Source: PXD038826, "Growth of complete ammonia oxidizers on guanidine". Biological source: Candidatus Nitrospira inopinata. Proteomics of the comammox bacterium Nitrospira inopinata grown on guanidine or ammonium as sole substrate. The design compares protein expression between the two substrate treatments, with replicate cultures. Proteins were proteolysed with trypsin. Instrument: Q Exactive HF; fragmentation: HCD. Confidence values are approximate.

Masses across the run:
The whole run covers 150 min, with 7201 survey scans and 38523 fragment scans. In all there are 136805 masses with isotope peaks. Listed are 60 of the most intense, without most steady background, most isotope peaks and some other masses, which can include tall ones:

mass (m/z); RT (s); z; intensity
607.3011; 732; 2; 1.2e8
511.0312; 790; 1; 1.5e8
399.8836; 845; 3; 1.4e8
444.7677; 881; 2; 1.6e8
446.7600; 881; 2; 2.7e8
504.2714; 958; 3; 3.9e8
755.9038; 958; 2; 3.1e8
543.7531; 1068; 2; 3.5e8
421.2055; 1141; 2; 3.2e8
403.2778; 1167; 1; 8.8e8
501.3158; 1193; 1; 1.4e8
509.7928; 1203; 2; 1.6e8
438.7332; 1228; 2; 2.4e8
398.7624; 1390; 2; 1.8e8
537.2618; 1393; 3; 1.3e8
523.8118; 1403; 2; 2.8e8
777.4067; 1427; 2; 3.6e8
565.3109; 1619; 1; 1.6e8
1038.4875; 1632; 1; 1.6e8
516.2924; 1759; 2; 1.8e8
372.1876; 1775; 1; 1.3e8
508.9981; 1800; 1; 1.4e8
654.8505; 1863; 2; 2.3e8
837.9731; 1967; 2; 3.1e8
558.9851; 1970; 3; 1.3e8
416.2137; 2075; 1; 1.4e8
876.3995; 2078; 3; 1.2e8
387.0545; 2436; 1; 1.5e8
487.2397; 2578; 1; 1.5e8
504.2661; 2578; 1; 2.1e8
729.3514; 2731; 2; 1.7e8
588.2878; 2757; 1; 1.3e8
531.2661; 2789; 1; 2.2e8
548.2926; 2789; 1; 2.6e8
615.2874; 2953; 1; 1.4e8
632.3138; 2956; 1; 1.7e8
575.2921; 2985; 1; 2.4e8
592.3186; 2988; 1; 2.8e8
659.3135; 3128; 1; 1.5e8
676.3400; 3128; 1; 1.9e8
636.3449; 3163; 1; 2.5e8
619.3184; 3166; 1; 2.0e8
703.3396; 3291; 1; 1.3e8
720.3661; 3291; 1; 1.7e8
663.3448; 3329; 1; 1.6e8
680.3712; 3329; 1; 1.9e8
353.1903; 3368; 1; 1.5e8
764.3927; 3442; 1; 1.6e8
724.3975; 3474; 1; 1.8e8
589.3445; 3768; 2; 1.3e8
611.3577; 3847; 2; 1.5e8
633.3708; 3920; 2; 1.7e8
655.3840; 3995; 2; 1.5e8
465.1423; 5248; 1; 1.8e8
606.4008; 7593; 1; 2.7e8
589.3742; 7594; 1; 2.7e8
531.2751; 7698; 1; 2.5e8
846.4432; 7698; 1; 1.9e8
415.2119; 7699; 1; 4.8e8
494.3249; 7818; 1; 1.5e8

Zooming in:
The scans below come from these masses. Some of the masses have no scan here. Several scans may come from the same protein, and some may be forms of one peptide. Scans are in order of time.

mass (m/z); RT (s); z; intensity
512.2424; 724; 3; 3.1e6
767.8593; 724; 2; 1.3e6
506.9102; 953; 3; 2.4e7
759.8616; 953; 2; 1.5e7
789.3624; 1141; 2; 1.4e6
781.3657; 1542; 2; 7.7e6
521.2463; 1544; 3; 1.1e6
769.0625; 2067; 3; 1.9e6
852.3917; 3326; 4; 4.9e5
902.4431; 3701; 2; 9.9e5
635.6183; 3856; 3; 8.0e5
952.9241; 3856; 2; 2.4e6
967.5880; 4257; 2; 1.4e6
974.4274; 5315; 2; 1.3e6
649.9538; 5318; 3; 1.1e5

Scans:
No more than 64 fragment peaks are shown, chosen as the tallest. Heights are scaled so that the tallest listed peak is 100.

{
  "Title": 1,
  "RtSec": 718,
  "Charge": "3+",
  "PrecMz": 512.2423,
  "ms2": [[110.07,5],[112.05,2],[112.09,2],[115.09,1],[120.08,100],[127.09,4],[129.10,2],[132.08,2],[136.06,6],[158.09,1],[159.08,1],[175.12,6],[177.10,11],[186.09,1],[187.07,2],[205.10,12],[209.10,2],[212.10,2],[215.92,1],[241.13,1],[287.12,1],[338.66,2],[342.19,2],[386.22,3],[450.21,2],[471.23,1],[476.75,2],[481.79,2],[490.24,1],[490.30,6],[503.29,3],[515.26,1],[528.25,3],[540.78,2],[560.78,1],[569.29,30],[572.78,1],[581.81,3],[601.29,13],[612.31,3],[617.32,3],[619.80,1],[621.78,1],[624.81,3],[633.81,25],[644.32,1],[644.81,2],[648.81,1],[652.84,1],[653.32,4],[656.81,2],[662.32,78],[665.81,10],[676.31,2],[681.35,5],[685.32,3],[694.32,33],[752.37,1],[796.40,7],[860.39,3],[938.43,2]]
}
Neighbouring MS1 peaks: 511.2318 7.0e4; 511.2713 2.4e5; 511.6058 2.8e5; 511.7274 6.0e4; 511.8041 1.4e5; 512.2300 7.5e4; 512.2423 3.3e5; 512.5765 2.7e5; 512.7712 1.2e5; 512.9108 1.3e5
Assignment: FGEGQRPSPEQM[+15.9949]R, probability 99%
Matched peaks:
120.08	immonium F
662.32	y(12)-CH4SO 2+
694.32	y(12) 2+
569.29	y(10)-CH4SO 2+
633.81	y(11)-CH4SO 2+
601.29	y(10) 2+
205.10	b(2)
177.10	a(2)
665.81	y(11) 2+
796.40	y(7)-CH4SO
175.12	y(1)
612.31	y(5)-CH4SO
685.32	y(12)-H2O 2+
386.22	y(3)-CH4SO
860.39	y(7)
187.07	internal GE
676.31	y(5)
450.21	y(3)
338.66	y(5) 2+
540.78	y(9)-CH4SO 2+
342.19	internal GQR
656.81	y(11)-H2O 2+
112.09	immonium R-NH3
186.09	internal GQ
158.09	y(1)-NH3
471.23	internal EGQR
572.78	y(9) 2+
159.08	internal GE-CO
515.26	y(4)-CH4SO

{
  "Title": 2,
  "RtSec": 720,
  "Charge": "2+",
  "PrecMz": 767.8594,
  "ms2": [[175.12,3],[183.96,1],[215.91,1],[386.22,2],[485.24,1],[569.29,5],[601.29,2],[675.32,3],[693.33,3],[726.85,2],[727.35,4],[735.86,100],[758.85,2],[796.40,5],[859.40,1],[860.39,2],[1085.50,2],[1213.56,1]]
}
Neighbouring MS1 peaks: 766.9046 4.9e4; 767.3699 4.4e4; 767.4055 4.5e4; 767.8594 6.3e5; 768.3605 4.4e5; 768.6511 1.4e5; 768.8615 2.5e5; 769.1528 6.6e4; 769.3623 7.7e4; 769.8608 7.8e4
The same neutral mass as scan 1, at another charge and at about the same time. Shared peaks include that scan's y(1), y(7) and y(10) 2+.
Assignment: FGEGQRPSPEQM[+15.9949]R, probability 90%
Matched peaks:
735.86	prec-CH4SO 2+
569.29	y(10)-CH4SO 2+
796.40	y(7)-CH4SO
175.12	y(1)
675.32	b(6)
1085.50	b(10)
860.39	y(7)
601.29	y(10) 2+
758.85	prec-H2O 2+
386.22	y(3)-CH4SO
1213.56	b(11)
859.40	b(8)

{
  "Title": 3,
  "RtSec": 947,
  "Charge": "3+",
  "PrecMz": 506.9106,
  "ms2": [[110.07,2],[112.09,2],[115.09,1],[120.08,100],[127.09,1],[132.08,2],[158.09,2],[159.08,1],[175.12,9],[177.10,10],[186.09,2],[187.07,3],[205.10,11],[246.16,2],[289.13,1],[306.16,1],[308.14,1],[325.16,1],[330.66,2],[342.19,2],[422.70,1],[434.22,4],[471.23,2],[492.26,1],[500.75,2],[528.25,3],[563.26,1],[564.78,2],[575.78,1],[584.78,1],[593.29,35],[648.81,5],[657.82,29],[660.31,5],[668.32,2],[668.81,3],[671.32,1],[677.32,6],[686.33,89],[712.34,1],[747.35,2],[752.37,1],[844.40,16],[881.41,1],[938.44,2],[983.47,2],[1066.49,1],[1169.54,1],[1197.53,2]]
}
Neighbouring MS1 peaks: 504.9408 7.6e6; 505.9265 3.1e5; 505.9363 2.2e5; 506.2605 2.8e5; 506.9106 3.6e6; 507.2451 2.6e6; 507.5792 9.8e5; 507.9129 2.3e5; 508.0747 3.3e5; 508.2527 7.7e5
Relative to scan 2, this peptide measures about 15.99 Da lighter. The peaks in common include scan 2's y(1). Shifted by that mass, divided by the ion's charge: that scan's y(7) to 844.40, y(10) 2+ to 593.29.
Assignment: FGEGQRPSPEQMR, probability 99%
Matched peaks:
120.08	immonium F
686.33	y(12) 2+
593.29	y(10) 2+
657.82	y(11) 2+
844.40	y(7)
205.10	b(2)
177.10	a(2)
175.12	y(1)
677.32	y(12)-H2O 2+
648.81	y(11)-H2O 2+
660.31	y(5)
434.22	y(3)
187.07	internal GE
564.78	y(9) 2+
158.09	y(1)-NH3
500.75	y(8) 2+
186.09	internal GQ
342.19	internal GQR
112.09	immonium R-NH3
330.66	y(5) 2+
471.23	internal EGQR
983.47	y(8)-NH3
747.35	y(6)
584.78	y(10)-NH3 2+
289.13	y(2)-NH3
563.26	y(4)
159.08	internal GE-CO
306.16	y(2)
422.70	y(7) 2+

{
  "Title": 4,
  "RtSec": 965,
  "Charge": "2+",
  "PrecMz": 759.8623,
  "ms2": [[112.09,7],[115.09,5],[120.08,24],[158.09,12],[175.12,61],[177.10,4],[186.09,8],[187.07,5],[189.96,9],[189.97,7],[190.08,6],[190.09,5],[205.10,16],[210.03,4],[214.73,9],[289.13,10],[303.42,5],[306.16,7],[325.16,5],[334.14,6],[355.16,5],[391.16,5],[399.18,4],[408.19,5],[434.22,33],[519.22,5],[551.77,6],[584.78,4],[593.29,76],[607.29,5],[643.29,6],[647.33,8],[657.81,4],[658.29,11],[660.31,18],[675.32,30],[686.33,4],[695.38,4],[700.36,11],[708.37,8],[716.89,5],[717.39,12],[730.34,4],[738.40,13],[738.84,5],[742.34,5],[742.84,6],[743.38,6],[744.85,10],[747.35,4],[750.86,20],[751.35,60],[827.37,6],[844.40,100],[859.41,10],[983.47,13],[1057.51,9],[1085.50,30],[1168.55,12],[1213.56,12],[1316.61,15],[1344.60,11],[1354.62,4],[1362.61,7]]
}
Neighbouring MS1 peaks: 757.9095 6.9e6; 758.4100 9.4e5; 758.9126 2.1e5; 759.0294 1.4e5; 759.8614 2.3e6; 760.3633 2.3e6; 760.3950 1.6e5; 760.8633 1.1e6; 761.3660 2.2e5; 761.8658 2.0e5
The same neutral mass as scan 3, in a different charge state and at about the same time. Recurring here: that scan's y(2), y(3), y(5), y(6), y(7), y(10) 2+, y(11) 2+ and y(12) 2+.
Assignment: FGEGQRPSPEQMR, probability 99%
Matched peaks:
844.40	y(7)
593.29	y(10) 2+
175.12	y(1)
751.35	prec-NH3 2+
434.22	y(3)
1085.50	b(10)
675.32	b(6)
120.08	immonium F
750.86	prec-H2O 2+
660.31	y(5)
205.10	b(2)
1316.61	a(12)
983.47	y(8)-NH3
1213.56	b(11)
158.09	y(1)-NH3
1168.55	y(10)-NH3
1344.60	b(12)
658.29	b(6)-NH3
859.41	b(8)
289.13	y(2)-NH3
1057.51	a(10)
186.09	internal GQ
647.33	a(6)
306.16	y(2)
112.09	immonium R-NH3
334.14	b(3)
827.37	y(7)-NH3
643.29	y(5)-NH3
355.16	internal PEQ
607.29	b(11) 2+
519.22	b(5)
391.16	b(4)
187.07	internal GE
584.78	y(10)-NH3 2+
686.33	y(12) 2+
657.81	y(11) 2+
747.35	y(6)
1354.62	y(12)-NH3
177.10	a(2)

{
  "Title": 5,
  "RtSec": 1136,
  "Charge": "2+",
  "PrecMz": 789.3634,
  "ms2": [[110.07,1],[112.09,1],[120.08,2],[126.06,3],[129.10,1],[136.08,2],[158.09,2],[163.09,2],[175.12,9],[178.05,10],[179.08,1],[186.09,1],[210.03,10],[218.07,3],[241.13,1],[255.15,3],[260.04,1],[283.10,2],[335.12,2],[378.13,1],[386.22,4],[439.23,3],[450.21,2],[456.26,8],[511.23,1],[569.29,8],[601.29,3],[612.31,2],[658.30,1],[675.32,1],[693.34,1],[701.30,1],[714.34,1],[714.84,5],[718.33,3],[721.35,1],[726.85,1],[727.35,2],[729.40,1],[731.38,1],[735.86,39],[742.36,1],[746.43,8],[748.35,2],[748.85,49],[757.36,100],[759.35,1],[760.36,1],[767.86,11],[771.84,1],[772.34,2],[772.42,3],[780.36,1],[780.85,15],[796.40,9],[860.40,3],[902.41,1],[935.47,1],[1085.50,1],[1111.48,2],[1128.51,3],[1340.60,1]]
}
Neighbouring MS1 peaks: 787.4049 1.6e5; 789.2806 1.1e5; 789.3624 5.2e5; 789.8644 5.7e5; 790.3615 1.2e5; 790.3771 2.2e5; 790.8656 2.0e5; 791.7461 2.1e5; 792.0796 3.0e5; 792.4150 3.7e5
Assignment: [+43.0058]-FGEGQRPSPEQM[+15.9949]R, probability 35%
Matched peaks:
757.36	prec-CH4SO 2+
780.85	prec-NH3 2+
175.12	y(1)
796.40	y(7)-CH4SO
569.29	y(10)-CH4SO 2+
386.22	y(3)-CH4SO
860.40	y(7)
718.33	b(6)
1128.51	b(10)
601.29	y(10) 2+
163.09	a(1)
120.08	immonium F
158.09	y(1)-NH3
612.31	y(5)-CH4SO
450.21	y(3)
1111.48	b(10)-NH3
112.09	immonium R-NH3
902.41	b(8)
701.30	b(6)-NH3
780.36	prec-H2O 2+
658.30	y(5)-H2O

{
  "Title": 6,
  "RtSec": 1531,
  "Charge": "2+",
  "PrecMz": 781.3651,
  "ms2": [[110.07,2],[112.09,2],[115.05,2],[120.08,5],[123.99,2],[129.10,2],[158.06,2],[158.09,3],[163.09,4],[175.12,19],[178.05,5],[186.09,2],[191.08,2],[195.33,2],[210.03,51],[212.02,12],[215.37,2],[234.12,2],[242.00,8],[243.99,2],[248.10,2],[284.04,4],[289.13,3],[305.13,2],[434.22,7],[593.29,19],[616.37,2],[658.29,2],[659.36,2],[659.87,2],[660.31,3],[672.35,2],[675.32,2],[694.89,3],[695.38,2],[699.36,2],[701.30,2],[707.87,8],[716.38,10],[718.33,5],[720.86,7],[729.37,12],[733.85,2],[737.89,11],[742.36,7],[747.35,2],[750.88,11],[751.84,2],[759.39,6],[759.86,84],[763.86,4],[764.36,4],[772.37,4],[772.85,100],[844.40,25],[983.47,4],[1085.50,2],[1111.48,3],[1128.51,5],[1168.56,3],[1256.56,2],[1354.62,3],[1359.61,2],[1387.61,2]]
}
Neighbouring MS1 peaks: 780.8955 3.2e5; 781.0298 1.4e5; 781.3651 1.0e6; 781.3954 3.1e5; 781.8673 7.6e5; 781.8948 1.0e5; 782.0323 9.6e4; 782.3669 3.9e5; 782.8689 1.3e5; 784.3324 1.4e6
Compared with scan 4, this peptide measures about 43.01 Da heavier. Shared peaks include scan 4's y(1), y(3), y(5), y(6), y(7) and y(10) 2+. Moved by the same mass: that scan's b(2) to 248.10, b(6) to 718.33, b(10) to 1128.51, b(11) to 1256.56, b(12) to 1387.61.
Assignment: [+43.0058]-FGEGQRPSPEQMR, probability 85%
Matched peaks:
772.85	prec-NH3 2+
844.40	y(7)
175.12	y(1)
593.29	y(10) 2+
434.22	y(3)
120.08	immonium F
1128.51	b(10)
718.33	b(6)
772.37	prec-H2O 2+
983.47	y(8)-NH3
163.09	a(1)
660.31	y(5)
1168.56	y(10)-NH3
1354.62	y(12)-NH3
1111.48	b(10)-NH3
158.09	y(1)-NH3
289.13	y(2)-NH3
191.08	b(1)
701.30	b(6)-NH3
248.10	b(2)
1256.56	b(11)
1387.61	b(12)
112.09	immonium R-NH3
1359.61	a(12)
747.35	y(6)
186.09	internal GQ

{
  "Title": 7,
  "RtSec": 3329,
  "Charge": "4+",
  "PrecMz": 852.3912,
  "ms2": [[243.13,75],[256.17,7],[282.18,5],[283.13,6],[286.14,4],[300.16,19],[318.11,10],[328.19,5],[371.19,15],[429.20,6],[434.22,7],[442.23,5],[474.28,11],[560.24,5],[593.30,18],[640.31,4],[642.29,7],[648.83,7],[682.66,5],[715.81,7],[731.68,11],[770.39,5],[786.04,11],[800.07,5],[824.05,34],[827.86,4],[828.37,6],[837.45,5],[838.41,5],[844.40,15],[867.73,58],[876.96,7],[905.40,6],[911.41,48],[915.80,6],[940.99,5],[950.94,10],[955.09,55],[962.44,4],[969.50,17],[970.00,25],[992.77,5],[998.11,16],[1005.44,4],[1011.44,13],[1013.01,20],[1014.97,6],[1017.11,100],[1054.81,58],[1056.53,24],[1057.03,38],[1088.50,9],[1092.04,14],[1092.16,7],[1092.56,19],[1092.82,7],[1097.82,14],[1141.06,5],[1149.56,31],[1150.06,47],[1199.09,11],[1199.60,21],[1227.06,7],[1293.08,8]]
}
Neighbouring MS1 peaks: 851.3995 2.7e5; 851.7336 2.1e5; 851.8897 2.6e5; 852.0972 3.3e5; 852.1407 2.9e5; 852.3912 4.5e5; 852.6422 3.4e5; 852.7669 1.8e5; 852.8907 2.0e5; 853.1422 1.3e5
Assignment: IEIGEMMMNYFQGGERFGEGQRPSPEQMR isolated at M+2, probability 95%
Matched peaks:
1017.11	y(26) 3+
243.13	b(2)
867.73	y(22) 3+
1054.81	y(27) 3+
955.09	y(24) 3+
911.41	y(23) 3+
824.05	y(21) 3+
300.16	internal EIG
593.30	y(10) 2+
998.11	y(25) 3+
844.40	y(7)
1097.82	y(28) 3+
731.68	y(19) 3+
786.04	y(20) 3+
318.11	internal GEM
950.94	y(17)-NH3 2+
1088.50	y(19)-NH3 2+
434.22	y(3)
1227.06	y(21)-NH3 2+
1014.97	y(18)-NH3 2+
429.20	internal EIGE
682.66	y(18) 3+

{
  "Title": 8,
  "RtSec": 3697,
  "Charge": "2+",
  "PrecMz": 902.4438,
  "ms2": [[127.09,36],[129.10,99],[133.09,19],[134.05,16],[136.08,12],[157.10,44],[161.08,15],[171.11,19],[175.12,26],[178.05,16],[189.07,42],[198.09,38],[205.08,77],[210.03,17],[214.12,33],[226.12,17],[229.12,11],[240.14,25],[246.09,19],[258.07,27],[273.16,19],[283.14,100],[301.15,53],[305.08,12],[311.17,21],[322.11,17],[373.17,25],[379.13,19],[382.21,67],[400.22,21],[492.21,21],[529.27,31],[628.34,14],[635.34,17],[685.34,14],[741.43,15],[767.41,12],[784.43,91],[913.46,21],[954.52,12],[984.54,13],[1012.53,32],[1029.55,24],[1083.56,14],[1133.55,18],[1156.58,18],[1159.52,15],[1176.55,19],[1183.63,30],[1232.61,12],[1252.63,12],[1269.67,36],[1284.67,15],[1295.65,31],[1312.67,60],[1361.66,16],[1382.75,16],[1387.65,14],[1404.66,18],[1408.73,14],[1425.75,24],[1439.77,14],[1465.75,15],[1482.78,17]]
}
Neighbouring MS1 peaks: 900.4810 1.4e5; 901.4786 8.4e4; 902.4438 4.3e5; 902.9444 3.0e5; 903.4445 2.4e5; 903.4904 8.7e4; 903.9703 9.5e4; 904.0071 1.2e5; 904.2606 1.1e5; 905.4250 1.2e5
Assignment: [+43.0058]-IGSVEVRPMKELGC[+57.0215]AD, probability 90%
Matched peaks:
283.14	b(3)-H2O
129.10	a(1)
784.43	b(7)
205.08	y(2)
382.21	b(4)-H2O
301.15	b(3)
157.10	b(1)
1269.67	b(11)
214.12	b(2)
1012.53	b(9)
529.27	b(5)
373.17	internal GSVE
400.22	b(4)
171.11	internal LG
273.16	a(3)
1176.55	y(10)
1404.66	y(12)
635.34	b(11) 2+
134.05	y(1)
1382.75	b(12)
1159.52	y(10)-NH3
1439.77	b(13)
1387.65	y(12)-NH3
984.54	a(9)
1252.63	b(11)-NH3
767.41	b(7)-NH3
229.12	internal VE

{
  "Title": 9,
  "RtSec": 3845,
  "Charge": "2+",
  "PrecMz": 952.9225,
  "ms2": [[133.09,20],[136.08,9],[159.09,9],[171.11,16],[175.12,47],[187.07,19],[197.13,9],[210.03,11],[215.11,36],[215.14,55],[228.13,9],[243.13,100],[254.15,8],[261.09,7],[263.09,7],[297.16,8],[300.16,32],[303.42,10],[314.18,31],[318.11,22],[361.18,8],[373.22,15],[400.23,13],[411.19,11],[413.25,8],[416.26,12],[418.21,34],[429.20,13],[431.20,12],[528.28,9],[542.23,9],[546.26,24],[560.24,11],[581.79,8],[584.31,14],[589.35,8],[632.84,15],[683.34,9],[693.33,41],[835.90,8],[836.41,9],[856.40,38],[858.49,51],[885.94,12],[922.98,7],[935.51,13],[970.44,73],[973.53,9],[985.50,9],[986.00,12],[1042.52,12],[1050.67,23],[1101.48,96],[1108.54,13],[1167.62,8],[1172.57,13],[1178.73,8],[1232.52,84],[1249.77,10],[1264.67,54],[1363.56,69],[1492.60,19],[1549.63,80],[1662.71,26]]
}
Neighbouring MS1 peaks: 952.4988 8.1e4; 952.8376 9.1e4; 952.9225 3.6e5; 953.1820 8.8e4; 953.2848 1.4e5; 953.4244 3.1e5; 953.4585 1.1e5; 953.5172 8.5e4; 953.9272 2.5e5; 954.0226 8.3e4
Assignment: IEIGEMMMNYFQGGER, probability 99%
Matched peaks:
243.13	b(2)
1101.48	y(9)
1232.52	y(10)
1549.63	y(13)
970.44	y(8)
1363.56	y(11)
215.14	a(2)
175.12	y(1)
693.33	y(6)
856.40	y(7)
418.21	y(4)
300.16	internal EIG
1662.71	y(14)
546.26	y(5)
318.11	internal GEM
1492.60	y(12)
187.07	internal GE
171.11	internal IG
429.20	internal EIGE
431.20	internal IGEM
136.08	immonium Y
361.18	y(3)
263.09	internal MM
261.09	internal EM

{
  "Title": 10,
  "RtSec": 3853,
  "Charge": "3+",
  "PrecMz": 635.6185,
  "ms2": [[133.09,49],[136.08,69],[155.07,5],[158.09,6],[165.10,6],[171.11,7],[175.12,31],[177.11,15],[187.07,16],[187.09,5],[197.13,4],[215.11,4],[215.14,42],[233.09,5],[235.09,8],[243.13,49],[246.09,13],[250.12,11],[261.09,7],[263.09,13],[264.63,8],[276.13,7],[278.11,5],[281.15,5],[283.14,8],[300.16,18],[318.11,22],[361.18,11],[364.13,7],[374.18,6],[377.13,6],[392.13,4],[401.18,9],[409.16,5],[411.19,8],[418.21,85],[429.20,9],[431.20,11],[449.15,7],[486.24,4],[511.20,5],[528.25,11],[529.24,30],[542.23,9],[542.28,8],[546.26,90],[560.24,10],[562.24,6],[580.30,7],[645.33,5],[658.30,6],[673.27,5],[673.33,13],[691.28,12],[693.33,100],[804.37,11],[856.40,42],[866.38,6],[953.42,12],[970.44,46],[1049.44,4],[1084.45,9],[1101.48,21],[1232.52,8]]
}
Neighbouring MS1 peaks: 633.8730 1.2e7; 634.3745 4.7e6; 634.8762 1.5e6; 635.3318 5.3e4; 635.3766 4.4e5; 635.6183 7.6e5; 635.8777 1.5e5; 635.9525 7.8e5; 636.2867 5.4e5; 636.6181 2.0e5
Same neutral mass as scan 9, at another charge and at about the same time. The peaks in common include scan 9's y(3), y(4), y(5), y(6), y(7), y(8), y(9) and y(10).
Assignment: IEIGEMMMNYFQGGER, probability 99%
Matched peaks:
693.33	y(6)
546.26	y(5)
418.21	y(4)
136.08	immonium Y
243.13	b(2)
970.44	y(8)
215.14	a(2)
856.40	y(7)
175.12	y(1)
529.24	y(5)-NH3
318.11	internal GEM
1101.48	y(9)
300.16	internal EIG
187.07	internal GE
673.33	b(6)
246.09	internal MN
263.09	internal MM
953.42	y(8)-NH3
528.25	y(5)-H2O
250.12	internal NY-CO
804.37	b(7)
431.20	internal IGEM
361.18	y(3)
429.20	internal EIGE
1084.45	y(9)-NH3
401.18	y(4)-NH3
235.09	internal MM-CO
1232.52	y(10)
264.63	y(5)-H2O 2+
542.28	b(5)
261.09	internal EM
449.15	internal GEMM
276.13	internal FQ
171.11	internal IG
377.13	internal MMN
158.09	y(1)-NH3
409.16	internal MNY
278.11	internal NY
645.33	a(6)
1049.44	b(9)
392.13	internal EMM

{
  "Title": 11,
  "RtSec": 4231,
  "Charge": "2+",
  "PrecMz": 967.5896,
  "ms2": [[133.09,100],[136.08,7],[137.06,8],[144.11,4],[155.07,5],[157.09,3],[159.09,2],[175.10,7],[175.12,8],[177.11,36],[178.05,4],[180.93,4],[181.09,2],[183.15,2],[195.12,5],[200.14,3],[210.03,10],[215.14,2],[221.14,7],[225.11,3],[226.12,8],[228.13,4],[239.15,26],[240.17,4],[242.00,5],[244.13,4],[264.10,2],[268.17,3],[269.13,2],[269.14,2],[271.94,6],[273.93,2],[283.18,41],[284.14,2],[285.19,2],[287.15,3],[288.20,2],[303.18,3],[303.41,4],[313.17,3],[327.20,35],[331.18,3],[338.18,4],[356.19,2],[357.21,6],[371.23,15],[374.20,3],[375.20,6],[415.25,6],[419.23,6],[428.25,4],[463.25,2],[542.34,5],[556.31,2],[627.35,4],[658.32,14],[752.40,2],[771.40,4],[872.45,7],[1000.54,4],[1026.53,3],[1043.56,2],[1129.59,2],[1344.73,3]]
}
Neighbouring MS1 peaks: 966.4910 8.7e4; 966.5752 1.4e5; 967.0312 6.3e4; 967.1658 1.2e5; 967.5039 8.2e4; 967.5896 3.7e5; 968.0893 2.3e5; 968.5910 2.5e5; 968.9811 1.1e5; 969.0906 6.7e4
Assignment: no peptide assigned

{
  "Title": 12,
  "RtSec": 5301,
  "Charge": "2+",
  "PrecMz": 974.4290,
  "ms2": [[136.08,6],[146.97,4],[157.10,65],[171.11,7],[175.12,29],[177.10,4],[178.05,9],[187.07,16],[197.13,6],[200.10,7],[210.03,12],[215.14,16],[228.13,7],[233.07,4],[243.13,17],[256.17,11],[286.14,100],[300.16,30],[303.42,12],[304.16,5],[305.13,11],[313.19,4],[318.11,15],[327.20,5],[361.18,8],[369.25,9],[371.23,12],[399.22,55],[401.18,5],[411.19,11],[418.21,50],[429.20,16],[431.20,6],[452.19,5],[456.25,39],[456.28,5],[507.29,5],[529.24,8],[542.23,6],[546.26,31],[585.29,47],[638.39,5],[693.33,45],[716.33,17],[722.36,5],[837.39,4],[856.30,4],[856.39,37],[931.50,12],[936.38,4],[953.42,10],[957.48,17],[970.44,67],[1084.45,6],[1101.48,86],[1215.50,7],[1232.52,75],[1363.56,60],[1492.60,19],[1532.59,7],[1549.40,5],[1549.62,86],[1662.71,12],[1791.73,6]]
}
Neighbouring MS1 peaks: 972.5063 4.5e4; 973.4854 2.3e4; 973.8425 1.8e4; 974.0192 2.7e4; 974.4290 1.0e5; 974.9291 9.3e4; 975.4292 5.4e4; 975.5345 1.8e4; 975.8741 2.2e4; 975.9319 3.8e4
Compared with scan 10, the neutral mass is about 43.01 Da heavier. The peaks in common include that scan's y(3), y(4), y(5), y(6), y(7), y(8), y(9) and y(10). Moved by the same mass: scan 10's b(2) to 286.14, b(5) to 585.29, b(6) to 716.33.
Assignment: [+43.0058]-IEIGEMMMNYFQGGER, probability 90%
Matched peaks:
286.14	b(2)
1549.62	y(13)
1101.48	y(9)
1232.52	y(10)
970.44	y(8)
157.10	b(1)
1363.56	y(11)
399.22	b(3)
418.21	y(4)
585.29	b(5)
693.33	y(6)
456.25	b(4)
856.39	y(7)
546.26	y(5)
300.16	internal EIG
175.12	y(1)
1492.60	y(12)
243.13	internal EI
716.33	b(6)
187.07	internal GE
215.14	internal EI-CO
429.20	internal EIGE
318.11	internal GEM
371.23	a(3)
1662.71	y(14)
953.42	y(8)-NH3
529.24	y(5)-NH3
361.18	y(3)
171.11	internal IG
1215.50	y(10)-NH3
1532.59	y(13)-NH3
136.08	immonium Y
431.20	internal IGEM
1084.45	y(9)-NH3
304.16	y(2)
401.18	y(4)-NH3

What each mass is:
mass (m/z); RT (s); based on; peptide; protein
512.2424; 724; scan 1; FGEGQRPSPEQM[+15.9949]R; DUF4168 domain-containing protein (A0A0S4KVZ7)
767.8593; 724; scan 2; FGEGQRPSPEQM[+15.9949]R; DUF4168 domain-containing protein (A0A0S4KVZ7)
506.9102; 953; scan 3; FGEGQRPSPEQMR; DUF4168 domain-containing protein (A0A0S4KVZ7)
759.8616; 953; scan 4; FGEGQRPSPEQMR; DUF4168 domain-containing protein (A0A0S4KVZ7)
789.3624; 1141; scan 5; [+43.0058]-FGEGQRPSPEQM[+15.9949]R (only a guess); DUF4168 domain-containing protein (A0A0S4KVZ7), if the peptide is right
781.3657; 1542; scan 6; [+43.0058]-FGEGQRPSPEQMR; DUF4168 domain-containing protein (A0A0S4KVZ7)
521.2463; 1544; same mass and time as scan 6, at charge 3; [+43.0058]-FGEGQRPSPEQMR; DUF4168 domain-containing protein (A0A0S4KVZ7)
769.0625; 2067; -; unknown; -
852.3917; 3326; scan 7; IEIGEMMMNYFQGGERFGEGQRPSPEQMR isolated at M+2; DUF4168 domain-containing protein (A0A0S4KVZ7)
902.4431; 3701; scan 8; [+43.0058]-IGSVEVRPMKELGC[+57.0215]AD; YCII-related domain-containing protein (A0A0S4KPZ8)
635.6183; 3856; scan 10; IEIGEMMMNYFQGGER; DUF4168 domain-containing protein (A0A0S4KVZ7)
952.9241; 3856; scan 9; IEIGEMMMNYFQGGER; DUF4168 domain-containing protein (A0A0S4KVZ7)
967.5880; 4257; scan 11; unknown; -
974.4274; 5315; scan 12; [+43.0058]-IEIGEMMMNYFQGGER; DUF4168 domain-containing protein (A0A0S4KVZ7)
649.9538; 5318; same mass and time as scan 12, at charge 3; [+43.0058]-IEIGEMMMNYFQGGER; DUF4168 domain-containing protein (A0A0S4KVZ7)

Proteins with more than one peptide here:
- Scans 1, 2, 3, 4, 6, 7, 9, 10 and 12: 3 peptides of DUF4168 domain-containing protein (NITINOP_3321, A0A0S4KVZ7, Candidatus Nitrospira). These scans cover residues 37-65 of its 135 residues. Scan 5 may belong here too.